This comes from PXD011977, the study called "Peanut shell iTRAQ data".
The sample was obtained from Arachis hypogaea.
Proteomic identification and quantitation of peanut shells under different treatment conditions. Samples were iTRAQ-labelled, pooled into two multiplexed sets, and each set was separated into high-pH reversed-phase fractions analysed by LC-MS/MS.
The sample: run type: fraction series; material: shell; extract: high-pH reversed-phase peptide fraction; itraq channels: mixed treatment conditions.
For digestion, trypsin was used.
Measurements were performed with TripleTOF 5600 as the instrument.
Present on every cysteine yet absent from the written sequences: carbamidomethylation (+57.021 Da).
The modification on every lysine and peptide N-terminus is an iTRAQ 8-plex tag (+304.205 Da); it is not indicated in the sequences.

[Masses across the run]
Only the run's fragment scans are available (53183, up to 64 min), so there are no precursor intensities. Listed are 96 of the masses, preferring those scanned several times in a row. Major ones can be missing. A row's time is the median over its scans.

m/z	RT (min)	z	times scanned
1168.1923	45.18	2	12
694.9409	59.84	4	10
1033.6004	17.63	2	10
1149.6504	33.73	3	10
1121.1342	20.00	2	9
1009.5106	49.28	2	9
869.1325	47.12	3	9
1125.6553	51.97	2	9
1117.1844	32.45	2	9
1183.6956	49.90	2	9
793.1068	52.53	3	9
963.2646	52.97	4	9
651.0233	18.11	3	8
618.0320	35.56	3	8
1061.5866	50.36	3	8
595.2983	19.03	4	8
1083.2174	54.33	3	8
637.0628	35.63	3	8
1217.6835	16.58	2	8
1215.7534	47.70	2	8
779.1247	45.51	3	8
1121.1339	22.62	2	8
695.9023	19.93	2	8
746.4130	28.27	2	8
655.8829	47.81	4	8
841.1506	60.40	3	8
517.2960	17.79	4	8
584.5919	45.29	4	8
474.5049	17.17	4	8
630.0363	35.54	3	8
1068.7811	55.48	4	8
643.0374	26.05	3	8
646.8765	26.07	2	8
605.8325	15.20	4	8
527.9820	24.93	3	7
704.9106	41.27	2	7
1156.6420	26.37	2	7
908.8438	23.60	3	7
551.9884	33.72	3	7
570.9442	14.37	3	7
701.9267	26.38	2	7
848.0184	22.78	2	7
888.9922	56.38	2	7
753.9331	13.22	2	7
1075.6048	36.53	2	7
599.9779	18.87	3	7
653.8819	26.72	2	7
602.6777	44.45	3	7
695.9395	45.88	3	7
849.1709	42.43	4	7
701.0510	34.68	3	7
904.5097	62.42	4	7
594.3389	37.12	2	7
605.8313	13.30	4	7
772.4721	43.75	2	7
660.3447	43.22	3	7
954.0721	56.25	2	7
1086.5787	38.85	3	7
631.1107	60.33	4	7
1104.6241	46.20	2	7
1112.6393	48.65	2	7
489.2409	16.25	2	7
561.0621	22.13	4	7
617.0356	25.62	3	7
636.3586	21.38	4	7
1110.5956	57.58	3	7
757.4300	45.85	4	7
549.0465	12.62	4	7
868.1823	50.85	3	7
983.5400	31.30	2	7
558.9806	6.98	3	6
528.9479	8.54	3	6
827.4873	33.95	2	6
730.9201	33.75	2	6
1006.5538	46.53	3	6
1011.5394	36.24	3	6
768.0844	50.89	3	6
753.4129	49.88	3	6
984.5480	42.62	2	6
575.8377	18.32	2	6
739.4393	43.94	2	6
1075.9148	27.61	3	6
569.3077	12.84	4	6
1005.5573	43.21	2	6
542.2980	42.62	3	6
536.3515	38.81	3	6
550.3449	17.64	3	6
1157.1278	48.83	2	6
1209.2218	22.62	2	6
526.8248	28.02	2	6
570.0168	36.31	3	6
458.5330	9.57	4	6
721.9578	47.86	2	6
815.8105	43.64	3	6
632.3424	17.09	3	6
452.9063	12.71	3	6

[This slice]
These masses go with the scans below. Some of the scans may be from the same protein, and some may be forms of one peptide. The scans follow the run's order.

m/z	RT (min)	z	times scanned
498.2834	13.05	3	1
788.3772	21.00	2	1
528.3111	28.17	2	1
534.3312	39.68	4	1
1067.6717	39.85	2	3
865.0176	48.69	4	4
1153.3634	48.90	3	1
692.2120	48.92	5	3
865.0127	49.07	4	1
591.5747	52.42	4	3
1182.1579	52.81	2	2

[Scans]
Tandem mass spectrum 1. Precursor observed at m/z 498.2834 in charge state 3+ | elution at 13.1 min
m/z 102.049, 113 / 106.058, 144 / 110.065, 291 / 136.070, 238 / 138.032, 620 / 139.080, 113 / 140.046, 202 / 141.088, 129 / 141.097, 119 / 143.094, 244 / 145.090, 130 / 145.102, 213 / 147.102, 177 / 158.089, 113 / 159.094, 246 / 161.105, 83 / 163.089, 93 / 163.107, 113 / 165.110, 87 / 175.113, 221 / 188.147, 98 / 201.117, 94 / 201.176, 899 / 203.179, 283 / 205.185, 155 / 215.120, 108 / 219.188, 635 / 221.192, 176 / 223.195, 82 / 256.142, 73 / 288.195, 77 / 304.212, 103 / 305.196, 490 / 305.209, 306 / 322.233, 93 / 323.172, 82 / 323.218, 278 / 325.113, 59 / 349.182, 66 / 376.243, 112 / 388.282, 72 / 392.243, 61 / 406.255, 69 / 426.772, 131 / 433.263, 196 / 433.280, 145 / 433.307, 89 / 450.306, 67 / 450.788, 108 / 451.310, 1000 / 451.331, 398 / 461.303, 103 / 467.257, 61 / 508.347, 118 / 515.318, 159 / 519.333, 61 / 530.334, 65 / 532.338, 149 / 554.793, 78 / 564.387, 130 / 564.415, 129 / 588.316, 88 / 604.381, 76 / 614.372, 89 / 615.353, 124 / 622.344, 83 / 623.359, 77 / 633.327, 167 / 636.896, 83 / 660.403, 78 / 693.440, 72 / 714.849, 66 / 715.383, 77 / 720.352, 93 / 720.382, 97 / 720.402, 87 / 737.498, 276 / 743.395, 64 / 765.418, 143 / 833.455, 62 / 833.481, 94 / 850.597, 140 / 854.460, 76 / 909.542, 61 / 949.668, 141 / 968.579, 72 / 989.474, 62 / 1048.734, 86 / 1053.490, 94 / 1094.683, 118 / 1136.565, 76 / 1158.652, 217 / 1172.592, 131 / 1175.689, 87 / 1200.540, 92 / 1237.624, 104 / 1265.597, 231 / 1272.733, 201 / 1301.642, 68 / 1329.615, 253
Ions assigned: no ion series assigned
Peptide candidates: unassigned

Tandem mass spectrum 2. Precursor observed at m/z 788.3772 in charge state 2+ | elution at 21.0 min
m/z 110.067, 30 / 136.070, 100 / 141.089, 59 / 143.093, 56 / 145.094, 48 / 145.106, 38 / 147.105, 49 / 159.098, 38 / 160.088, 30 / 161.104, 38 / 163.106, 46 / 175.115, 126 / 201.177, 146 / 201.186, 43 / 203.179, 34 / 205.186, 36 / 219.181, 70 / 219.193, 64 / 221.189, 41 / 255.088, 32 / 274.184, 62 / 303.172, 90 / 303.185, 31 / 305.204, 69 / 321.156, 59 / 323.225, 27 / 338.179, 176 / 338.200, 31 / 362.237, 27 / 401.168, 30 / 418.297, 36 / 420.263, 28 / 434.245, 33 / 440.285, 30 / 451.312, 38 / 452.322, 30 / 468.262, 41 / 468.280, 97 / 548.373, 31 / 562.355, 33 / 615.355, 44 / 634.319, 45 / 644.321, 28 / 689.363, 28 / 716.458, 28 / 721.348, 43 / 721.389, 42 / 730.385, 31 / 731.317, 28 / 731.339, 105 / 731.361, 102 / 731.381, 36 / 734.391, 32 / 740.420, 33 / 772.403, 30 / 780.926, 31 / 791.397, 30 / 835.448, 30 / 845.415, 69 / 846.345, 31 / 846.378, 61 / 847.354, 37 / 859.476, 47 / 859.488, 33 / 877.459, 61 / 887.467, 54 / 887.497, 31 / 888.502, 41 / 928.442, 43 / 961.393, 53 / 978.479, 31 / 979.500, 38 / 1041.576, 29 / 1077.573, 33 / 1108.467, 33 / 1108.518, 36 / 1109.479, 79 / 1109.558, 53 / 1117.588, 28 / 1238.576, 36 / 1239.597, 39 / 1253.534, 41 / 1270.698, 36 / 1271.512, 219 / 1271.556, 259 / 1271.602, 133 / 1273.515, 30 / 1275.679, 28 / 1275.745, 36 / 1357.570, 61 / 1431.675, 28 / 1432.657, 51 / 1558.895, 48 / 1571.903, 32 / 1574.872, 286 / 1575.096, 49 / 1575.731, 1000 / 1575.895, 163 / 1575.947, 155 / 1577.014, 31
Ions assigned: 338.179 = y2 | 731.339 = y5 | 846.378 = y6 | 961.393 = y7 | 1108.467 = y8 | 468.280 = b1 | 615.355 = b2 | 730.385 = b3 | 845.415 = b4 | 1238.576 = b7 | 321.156 = y2-NH3 | 928.442 = b5-H2O | 440.285 = a1
Peptide candidates:
- YFDDTYEYR, probable
Source protein: Cyclin-dependent kinases regulatory subunit (Ahy_B03g068587, A0A445AA73)

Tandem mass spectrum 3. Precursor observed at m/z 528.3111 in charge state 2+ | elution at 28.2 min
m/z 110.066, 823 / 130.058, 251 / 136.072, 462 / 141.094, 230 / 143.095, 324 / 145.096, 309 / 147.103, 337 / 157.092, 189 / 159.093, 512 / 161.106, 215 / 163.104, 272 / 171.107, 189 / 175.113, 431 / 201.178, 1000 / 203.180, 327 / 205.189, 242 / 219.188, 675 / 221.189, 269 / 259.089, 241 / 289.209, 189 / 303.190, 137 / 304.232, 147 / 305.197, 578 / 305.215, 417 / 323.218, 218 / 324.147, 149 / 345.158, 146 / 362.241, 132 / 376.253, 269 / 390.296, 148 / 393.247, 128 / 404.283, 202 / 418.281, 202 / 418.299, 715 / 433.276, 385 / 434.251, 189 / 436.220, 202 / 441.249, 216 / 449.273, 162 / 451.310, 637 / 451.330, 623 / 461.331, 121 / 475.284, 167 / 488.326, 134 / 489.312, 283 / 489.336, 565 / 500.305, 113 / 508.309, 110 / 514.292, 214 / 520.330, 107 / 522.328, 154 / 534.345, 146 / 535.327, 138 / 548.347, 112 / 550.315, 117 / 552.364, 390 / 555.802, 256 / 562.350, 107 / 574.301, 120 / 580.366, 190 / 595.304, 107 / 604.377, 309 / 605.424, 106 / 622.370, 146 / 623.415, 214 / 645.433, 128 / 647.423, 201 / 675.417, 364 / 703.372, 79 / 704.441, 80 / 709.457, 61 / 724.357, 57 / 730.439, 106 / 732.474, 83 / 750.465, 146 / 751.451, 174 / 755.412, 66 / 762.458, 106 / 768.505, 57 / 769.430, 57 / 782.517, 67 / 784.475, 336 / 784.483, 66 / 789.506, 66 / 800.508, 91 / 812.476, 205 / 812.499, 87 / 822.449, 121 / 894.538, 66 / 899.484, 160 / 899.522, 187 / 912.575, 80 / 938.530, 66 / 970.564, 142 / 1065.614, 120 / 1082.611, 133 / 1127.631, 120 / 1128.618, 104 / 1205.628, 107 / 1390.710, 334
Ions assigned: no ion series assigned
Peptide candidates: unknown

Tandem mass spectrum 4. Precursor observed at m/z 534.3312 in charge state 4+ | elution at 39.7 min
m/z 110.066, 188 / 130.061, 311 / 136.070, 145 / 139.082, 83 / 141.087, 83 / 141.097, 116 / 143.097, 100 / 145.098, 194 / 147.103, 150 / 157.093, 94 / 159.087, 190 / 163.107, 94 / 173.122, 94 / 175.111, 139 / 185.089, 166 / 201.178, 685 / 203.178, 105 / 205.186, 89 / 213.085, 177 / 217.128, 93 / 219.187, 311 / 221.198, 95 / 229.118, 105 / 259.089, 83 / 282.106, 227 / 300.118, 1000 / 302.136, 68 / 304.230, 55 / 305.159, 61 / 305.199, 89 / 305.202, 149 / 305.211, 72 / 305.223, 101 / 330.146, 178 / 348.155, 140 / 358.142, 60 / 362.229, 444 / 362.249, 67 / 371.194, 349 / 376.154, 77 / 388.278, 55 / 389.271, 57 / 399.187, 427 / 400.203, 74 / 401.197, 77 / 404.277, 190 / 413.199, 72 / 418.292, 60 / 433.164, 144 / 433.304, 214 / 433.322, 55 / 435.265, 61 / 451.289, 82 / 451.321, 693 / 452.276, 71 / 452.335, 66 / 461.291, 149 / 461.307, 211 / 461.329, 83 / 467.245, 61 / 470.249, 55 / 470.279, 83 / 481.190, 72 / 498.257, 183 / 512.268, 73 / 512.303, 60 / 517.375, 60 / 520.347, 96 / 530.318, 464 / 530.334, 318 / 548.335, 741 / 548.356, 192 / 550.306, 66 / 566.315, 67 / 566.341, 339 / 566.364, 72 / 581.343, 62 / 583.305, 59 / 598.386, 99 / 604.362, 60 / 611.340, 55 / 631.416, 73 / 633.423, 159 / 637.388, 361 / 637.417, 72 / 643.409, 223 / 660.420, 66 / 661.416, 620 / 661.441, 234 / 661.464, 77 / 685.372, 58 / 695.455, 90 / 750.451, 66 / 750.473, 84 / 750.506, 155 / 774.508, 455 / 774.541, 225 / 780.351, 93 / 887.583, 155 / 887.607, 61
Ions assigned: 451.321 = y1 | 566.341 = y2 | 637.388 = y3 | 750.473 = y4 | 362.229 = b1 | 461.307 = b2 | 548.335 = b3 | 661.416 = b4 | 774.508 = b5 | 887.583 = b6 | 530.318 = b3-H2O | 643.409 = b4-H2O | 433.304 = a2 | 520.347 = a3 | 633.423 = a4 | 300.118 = int PSD | 302.136 = int SDV | 399.187 = int PSDV | 498.257 = int PSDVV | 611.340 = int PSDVVI
Peptide candidates:
- GVSLLLPSDVVIADK, confident
Source protein: Phosphoglycerate kinase (Ahy_B08g090730, A0A444Y0K3)

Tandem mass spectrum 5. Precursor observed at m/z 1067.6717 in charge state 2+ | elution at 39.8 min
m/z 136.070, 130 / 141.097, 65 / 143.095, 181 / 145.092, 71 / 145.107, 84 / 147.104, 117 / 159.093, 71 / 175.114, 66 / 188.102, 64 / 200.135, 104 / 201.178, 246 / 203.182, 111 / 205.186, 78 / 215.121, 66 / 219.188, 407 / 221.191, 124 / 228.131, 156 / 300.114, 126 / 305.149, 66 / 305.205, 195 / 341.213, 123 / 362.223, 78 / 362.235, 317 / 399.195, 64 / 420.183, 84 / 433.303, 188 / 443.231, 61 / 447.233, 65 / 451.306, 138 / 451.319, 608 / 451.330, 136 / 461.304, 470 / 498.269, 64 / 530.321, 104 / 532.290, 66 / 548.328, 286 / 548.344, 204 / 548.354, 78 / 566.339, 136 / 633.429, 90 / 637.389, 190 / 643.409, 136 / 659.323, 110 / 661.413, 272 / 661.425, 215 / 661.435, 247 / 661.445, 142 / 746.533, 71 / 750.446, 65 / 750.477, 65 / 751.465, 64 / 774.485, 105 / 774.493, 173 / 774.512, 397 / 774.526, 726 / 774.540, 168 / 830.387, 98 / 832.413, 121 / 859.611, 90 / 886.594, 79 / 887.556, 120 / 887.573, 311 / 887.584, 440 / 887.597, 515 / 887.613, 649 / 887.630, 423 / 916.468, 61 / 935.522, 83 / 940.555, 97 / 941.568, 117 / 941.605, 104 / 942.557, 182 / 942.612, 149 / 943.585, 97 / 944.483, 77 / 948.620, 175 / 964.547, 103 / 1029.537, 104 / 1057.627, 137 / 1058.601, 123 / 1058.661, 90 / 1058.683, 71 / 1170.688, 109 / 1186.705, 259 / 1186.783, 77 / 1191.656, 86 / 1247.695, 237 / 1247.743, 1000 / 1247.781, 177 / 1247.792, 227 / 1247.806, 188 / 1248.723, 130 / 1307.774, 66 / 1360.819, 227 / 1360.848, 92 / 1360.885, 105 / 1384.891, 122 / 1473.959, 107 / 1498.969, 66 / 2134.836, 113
The same neutral mass as scan 4, in a different charge state and at about the same time. Shared peaks include scan 4's b3, b4, b5, b6, y1, y2, y3 and y4.
Ions assigned: 451.319 = y1 | 566.339 = y2 | 637.389 = y3 | 750.477 = y4 | 948.620 = y6 | 1247.695 = y9 | 1360.819 = y10 | 362.235 = b1 | 461.304 = b2 | 548.328 = b3 | 661.413 = b4 | 774.512 = b5 | 887.584 = b6 | 1186.705 = b9 | 530.321 = b3-H2O | 643.409 = b4-H2O | 433.303 = a2 | 633.429 = a4 | 1058.661 = precursor-H2O²⁺
Peptide candidates:
- GVSLLLPSDVVIADK, confident
Source protein: Phosphoglycerate kinase (Ahy_B08g090730, A0A444Y0K3)

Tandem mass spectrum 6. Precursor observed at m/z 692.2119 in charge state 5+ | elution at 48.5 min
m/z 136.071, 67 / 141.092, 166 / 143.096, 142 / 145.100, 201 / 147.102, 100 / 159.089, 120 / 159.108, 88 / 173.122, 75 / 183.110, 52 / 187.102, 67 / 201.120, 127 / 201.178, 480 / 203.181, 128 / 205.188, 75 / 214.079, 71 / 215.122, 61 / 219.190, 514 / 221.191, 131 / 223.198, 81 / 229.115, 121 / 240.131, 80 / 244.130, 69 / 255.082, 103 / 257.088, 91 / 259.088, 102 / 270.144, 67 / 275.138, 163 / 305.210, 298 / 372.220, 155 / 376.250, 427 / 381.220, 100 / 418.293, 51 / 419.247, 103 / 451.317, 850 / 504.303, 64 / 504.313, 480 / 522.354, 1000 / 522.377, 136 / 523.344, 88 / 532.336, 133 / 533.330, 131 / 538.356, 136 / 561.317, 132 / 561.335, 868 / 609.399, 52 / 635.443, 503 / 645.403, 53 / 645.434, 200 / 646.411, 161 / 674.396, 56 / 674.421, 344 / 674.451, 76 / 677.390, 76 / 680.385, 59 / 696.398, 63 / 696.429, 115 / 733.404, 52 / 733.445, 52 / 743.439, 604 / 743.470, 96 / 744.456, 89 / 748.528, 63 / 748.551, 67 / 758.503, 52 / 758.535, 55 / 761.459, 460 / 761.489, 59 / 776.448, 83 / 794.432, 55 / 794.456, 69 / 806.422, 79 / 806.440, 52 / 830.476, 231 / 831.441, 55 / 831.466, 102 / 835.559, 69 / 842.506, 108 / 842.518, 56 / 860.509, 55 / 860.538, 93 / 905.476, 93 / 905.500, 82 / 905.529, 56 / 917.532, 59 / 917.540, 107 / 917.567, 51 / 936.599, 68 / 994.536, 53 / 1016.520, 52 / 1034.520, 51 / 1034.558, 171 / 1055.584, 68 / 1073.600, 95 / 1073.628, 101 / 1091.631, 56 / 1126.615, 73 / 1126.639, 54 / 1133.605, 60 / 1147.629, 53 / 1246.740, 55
Ions assigned: 451.317 = y1 | 522.354 = y2 | 635.443 = y3 | 748.528 = y4 | 835.559 = y5 | 936.599 = y6 | 376.250 = b1 | 504.313 = b2 | 561.335 = b3 | 674.421 = b4 | 761.459 = b5 | 860.509 = b6 | 917.532 = b7 | 743.439 = b5-H2O | 842.506 = b6-H2O | 1073.600 = b9-H2O | 533.330 = a3 | 244.130 = int SVG | 776.448 = int DKLD | 806.422 = int EEDK
Peptide candidates:
- AQGLSVGSSLVEEDKLDLATSLLAK, confident
Source protein: Phosphoglycerate kinase (Ahy_B08g090730, A0A444Y0K3)

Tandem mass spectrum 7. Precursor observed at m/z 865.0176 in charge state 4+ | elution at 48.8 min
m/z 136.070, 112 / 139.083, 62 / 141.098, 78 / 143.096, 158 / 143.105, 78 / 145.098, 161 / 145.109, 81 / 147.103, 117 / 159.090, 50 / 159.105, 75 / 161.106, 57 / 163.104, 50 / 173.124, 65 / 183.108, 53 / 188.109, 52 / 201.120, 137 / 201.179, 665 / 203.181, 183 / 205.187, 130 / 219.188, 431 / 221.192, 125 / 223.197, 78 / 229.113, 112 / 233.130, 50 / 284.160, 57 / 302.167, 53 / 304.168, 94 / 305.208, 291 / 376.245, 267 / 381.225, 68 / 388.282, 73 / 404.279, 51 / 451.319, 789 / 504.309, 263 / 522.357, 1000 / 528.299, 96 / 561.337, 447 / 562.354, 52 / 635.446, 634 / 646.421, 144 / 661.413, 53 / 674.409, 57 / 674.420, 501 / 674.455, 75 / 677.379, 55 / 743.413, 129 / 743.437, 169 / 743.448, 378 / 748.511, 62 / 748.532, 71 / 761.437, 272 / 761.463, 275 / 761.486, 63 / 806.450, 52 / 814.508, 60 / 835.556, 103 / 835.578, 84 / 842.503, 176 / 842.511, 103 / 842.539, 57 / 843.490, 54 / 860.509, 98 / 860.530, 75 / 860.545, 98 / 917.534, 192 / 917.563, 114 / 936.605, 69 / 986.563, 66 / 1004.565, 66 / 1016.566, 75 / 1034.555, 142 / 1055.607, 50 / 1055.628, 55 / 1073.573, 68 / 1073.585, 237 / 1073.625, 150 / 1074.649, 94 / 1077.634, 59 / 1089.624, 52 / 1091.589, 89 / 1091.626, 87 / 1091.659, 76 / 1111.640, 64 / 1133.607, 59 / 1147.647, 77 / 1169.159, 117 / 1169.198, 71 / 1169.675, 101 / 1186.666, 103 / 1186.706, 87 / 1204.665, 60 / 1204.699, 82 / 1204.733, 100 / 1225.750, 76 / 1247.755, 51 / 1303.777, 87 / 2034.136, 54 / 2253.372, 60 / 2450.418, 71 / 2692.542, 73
The same neutral mass as scan 6, in a different charge state and at about the same time. Shared peaks include scan 6's b6, b7, y1, y2, y3, y4, y5 and y6.
Ions assigned: 451.319 = y1 | 522.357 = y2 | 635.446 = y3 | 748.532 = y4 | 835.556 = y5 | 936.605 = y6 | 1077.634 = y14²⁺ | 376.245 = b1 | 504.309 = b2 | 561.337 = b3 | 674.409 = b4 | 761.437 = b5 | 860.509 = b6 | 917.534 = b7 | 1004.565 = b8 | 1091.589 = b9 | 1204.699 = b10 | 1303.777 = b11 | 1111.640 = b16²⁺ | 1169.159 = b17²⁺ | 743.437 = b5-H2O | 842.503 = b6-H2O | 843.490 = b6-NH3 | 986.563 = b8-H2O | 1073.585 = b9-H2O | 1186.666 = b10-H2O | 646.421 = a4 | 677.379 = int EDK
Peptide candidates:
- AQGLSVGSSLVEEDKLDLATSLLAK, confident
Source protein: Phosphoglycerate kinase (Ahy_B08g090730, A0A444Y0K3)

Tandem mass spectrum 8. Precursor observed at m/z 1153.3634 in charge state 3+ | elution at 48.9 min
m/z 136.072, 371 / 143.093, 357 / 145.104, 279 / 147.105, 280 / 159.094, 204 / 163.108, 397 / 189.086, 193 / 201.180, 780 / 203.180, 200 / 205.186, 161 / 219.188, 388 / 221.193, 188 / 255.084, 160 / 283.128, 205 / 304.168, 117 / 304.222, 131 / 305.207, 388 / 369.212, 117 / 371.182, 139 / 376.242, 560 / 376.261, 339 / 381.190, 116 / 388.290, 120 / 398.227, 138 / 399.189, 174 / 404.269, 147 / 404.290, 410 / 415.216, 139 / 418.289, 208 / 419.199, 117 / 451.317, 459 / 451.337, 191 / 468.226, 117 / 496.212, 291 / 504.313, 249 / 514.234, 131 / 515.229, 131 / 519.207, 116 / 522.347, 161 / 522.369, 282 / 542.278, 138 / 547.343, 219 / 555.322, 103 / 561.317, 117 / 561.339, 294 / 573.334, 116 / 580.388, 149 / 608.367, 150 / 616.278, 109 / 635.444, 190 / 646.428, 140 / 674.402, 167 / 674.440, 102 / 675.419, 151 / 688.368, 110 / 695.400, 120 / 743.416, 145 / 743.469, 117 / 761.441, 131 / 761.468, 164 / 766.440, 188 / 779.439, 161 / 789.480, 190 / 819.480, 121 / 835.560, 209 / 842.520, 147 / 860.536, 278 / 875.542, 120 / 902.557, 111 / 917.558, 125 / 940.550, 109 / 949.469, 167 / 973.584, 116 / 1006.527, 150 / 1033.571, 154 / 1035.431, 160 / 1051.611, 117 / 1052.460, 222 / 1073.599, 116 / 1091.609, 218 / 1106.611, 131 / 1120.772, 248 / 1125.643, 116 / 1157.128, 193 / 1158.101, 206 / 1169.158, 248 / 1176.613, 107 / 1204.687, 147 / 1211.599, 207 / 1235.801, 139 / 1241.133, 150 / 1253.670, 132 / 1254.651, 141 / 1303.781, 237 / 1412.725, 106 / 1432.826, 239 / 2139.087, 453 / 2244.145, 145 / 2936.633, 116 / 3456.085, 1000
Ions assigned: 451.317 = y1 | 522.347 = y2 | 635.444 = y3 | 835.560 = y5 | 418.289 = y5²⁺ | 376.242 = b1 | 504.313 = b2 | 561.339 = b3 | 674.402 = b4 | 761.441 = b5 | 860.536 = b6 | 917.558 = b7 | 1091.609 = b9 | 1204.687 = b10 | 1303.781 = b11 | 1432.826 = b12 | 1169.158 = b17²⁺ | 2936.633 = y23-NH3 | 842.520 = b6-H2O | 1073.599 = b9-H2O
Peptide candidates:
- AQGLSVGSSLVEEDKLDLATSLLAK via the M+1 peak, confident
Source protein: Phosphoglycerate kinase (Ahy_B08g090730, A0A444Y0K3)

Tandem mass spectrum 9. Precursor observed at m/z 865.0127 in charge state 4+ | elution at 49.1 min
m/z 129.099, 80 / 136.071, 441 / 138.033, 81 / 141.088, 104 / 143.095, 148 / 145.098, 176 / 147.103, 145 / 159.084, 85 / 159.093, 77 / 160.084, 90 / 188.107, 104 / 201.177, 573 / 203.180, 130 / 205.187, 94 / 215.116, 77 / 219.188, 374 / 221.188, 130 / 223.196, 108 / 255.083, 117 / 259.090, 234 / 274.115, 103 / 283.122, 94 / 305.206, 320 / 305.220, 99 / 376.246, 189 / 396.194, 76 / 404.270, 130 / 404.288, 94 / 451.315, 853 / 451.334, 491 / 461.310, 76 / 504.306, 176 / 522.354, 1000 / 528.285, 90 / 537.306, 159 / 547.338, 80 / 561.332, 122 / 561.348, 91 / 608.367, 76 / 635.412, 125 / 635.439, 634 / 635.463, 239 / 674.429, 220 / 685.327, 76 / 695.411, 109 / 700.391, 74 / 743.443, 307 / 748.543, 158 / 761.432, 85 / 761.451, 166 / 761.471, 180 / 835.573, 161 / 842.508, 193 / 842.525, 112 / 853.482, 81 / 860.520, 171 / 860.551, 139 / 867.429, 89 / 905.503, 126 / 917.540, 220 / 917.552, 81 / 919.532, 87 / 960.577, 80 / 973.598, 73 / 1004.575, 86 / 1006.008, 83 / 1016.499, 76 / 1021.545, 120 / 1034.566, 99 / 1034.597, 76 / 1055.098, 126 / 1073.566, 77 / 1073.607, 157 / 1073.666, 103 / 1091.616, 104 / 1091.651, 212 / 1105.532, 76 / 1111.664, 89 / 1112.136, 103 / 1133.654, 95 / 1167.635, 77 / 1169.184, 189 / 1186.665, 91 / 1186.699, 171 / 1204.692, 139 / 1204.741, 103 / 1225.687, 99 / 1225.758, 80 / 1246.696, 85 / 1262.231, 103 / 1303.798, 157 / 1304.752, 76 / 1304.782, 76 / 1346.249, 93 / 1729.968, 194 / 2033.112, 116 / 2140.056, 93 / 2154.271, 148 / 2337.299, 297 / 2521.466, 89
The same neutral mass as scan 6, at another charge. The peaks in common include that scan's b4, b5, b6, b7, y1, y2, y3 and y5.
Ions assigned: 451.315 = y1 | 522.354 = y2 | 635.439 = y3 | 835.573 = y5 | 2154.271 = y14 | 376.246 = b1 | 504.306 = b2 | 561.332 = b3 | 674.429 = b4 | 761.451 = b5 | 860.520 = b6 | 917.540 = b7 | 1004.575 = b8 | 1091.616 = b9 | 1204.692 = b10 | 1055.098 = b15²⁺ | 2337.299 = b17 | 1225.687 = b18²⁺ | 1262.231 = y18-NH3²⁺ | 743.443 = b5-H2O | 842.508 = b6-H2O | 1073.607 = b9-H2O | 1186.665 = b10-H2O | 1346.249 = b21-H2O²⁺
Peptide candidates:
- AQGLSVGSSLVEEDKLDLATSLLAK, confident
Source protein: Phosphoglycerate kinase (Ahy_B08g090730, A0A444Y0K3)

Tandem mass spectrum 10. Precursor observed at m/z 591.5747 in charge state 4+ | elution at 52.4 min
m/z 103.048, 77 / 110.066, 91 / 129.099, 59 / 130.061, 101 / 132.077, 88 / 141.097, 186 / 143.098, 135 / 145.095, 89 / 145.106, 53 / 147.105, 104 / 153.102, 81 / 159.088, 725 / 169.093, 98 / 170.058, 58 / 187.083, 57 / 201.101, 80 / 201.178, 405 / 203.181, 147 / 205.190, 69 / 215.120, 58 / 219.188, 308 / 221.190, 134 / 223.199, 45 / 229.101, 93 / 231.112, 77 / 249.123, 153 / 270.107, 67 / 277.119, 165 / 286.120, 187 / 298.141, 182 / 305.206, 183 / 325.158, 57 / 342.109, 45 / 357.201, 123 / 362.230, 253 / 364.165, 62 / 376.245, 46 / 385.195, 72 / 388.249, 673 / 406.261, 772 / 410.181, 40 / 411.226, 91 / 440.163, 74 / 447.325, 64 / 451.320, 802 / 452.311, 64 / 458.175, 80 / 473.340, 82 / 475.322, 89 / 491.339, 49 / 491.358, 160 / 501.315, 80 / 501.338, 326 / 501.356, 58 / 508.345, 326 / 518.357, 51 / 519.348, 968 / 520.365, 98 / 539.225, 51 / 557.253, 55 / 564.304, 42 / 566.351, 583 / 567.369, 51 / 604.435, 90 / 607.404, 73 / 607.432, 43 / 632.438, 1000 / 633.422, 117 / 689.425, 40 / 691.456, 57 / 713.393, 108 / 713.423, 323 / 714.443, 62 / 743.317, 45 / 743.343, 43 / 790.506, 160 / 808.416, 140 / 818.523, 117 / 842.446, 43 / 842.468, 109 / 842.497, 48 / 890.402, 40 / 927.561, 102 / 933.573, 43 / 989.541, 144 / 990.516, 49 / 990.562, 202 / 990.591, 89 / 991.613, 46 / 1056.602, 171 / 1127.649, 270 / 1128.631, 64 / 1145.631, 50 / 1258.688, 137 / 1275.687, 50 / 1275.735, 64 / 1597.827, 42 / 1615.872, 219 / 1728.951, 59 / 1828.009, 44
Ions assigned: 451.320 = y1 | 566.351 = y2 | 713.423 = y3 | 842.446 = y4 | 989.541 = y5 | 1145.631 = y7 | 406.261 = b1 | 519.348 = b2 | 632.438 = b3 | 818.523 = b4 | 990.562 = b6 | 1275.687 = b9 | 564.304 = y7-H2O²⁺ | 501.338 = b2-H2O | 491.358 = a2 | 604.435 = a3 | 385.195 = int PMGV
Peptide candidates:
- TIIWN[Deamidated]GPMGVFEFDK, confident
Source protein: Phosphoglycerate kinase (Ahy_B08g090730, A0A444Y0K3)

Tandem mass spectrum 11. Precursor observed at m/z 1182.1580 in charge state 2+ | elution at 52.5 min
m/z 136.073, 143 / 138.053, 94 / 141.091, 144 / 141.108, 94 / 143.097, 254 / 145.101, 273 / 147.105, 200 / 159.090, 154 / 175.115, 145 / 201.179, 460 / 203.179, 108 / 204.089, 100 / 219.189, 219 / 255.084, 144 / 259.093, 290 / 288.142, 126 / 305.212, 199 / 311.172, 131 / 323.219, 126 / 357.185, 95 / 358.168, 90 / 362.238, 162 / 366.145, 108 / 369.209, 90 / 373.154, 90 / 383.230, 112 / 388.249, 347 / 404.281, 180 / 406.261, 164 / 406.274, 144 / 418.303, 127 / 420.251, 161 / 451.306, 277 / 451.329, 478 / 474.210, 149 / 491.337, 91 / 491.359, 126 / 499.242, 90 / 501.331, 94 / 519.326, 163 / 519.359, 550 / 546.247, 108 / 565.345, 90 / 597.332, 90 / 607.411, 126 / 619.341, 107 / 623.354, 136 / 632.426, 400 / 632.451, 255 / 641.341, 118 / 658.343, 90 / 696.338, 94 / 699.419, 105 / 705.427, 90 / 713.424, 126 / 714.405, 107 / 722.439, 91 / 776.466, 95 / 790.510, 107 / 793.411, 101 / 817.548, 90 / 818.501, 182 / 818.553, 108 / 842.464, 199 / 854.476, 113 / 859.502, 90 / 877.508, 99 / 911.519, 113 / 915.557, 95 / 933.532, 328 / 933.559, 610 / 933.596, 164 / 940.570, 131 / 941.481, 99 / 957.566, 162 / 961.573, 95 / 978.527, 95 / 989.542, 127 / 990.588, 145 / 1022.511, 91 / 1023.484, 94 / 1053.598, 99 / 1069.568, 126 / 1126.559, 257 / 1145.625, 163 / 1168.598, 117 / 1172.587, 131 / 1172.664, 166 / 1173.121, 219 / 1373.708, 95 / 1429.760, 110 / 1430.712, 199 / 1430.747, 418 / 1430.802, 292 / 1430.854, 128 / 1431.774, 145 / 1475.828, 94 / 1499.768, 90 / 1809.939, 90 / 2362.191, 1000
Same neutral mass as scan 10, in a different charge state and at about the same time. Recurring here: scan 10's b1, b3, y3, y4, y5 and y7.
Ions assigned: 713.424 = y3 | 842.464 = y4 | 989.542 = y5 | 1145.625 = y7 | 1373.708 = y9 | 1430.712 = y10 | 406.261 = b1 | 632.426 = b3 | 818.501 = b4 | 933.532 = b5 | 501.331 = b2-H2O | 491.359 = a2 | 790.510 = a4 | 1173.121 = precursor-H2O²⁺ | 159.090 = imm W | 305.212 = tag ion
Peptide candidates:
- TIIWN[Deamidated]GPMGVFEFDK, probable
Source protein: Phosphoglycerate kinase (Ahy_B08g090730, A0A444Y0K3)

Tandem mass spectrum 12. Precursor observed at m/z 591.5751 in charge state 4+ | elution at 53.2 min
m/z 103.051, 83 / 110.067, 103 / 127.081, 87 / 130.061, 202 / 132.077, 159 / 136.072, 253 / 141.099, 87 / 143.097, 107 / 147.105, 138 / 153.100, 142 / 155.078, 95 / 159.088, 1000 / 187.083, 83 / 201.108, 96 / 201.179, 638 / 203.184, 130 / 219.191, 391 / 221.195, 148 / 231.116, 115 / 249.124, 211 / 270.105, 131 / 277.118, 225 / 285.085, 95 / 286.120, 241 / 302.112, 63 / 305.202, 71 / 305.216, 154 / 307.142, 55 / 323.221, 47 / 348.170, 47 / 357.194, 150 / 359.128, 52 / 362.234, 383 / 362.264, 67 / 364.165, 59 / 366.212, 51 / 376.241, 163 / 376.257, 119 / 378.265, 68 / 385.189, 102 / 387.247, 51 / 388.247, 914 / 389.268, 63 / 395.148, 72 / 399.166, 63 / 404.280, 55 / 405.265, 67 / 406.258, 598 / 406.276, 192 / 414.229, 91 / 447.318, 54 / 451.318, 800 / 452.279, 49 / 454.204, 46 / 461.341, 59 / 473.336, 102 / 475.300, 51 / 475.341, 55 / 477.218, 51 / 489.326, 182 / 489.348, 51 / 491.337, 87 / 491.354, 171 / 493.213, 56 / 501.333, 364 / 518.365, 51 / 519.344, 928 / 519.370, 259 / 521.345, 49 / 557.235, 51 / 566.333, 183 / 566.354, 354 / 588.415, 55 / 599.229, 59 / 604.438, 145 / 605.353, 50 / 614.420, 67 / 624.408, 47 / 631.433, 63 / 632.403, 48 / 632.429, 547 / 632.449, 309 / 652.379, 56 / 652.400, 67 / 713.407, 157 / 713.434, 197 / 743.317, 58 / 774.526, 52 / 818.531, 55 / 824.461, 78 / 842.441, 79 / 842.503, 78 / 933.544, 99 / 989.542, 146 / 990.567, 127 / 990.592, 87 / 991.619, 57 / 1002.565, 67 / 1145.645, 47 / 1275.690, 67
The same precursor as scan 10. Shared peaks include that scan's b3, b6, b9, y1, y2, y3, y4 and y5.
Ions assigned: 451.318 = y1 | 566.354 = y2 | 713.407 = y3 | 842.441 = y4 | 989.542 = y5 | 406.258 = b1 | 519.344 = b2 | 632.429 = b3 | 933.544 = b5 | 990.567 = b6 | 1275.690 = b9 | 824.461 = y4-H2O | 501.333 = b2-H2O | 614.420 = b3-H2O | 378.265 = a1 | 491.354 = a2 | 604.438 = a3 | 286.120 = int GPM | 385.189 = int PMGV
Peptide candidates:
- TIIWN[Deamidated]GPMGVFEFDK, confident
Source protein: Phosphoglycerate kinase (Ahy_B08g090730, A0A444Y0K3)

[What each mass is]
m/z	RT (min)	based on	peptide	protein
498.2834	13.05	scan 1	unassigned	-
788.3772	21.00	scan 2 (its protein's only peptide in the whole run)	YFDDTYEYR	Cyclin-dependent kinases regulatory subunit (A0A445AA73) (rests on one peptide)
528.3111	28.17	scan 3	unassigned	-
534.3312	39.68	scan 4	GVSLLLPSDVVIADK	Phosphoglycerate kinase (A0A444Y0K3)
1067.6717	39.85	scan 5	GVSLLLPSDVVIADK	Phosphoglycerate kinase (A0A444Y0K3)
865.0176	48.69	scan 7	AQGLSVGSSLVEEDKLDLATSLLAK	Phosphoglycerate kinase (A0A444Y0K3)
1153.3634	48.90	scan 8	AQGLSVGSSLVEEDKLDLATSLLAK via the M+1 peak	Phosphoglycerate kinase (A0A444Y0K3)
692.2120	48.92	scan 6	AQGLSVGSSLVEEDKLDLATSLLAK	Phosphoglycerate kinase (A0A444Y0K3)
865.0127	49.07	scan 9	AQGLSVGSSLVEEDKLDLATSLLAK	Phosphoglycerate kinase (A0A444Y0K3)
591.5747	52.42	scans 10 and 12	TIIWN[Deamidated]GPMGVFEFDK	Phosphoglycerate kinase (A0A444Y0K3)
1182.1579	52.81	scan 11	TIIWN[Deamidated]GPMGVFEFDK	Phosphoglycerate kinase (A0A444Y0K3)

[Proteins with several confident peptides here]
- Scans 4, 5, 6, 7, 8, 9, 10, 11 and 12: 3 peptides of Phosphoglycerate kinase (Ahy_B08g090730, A0A444Y0K3). These scans cover residues 315-339, 344-358 and 399-413 of its 488 residues.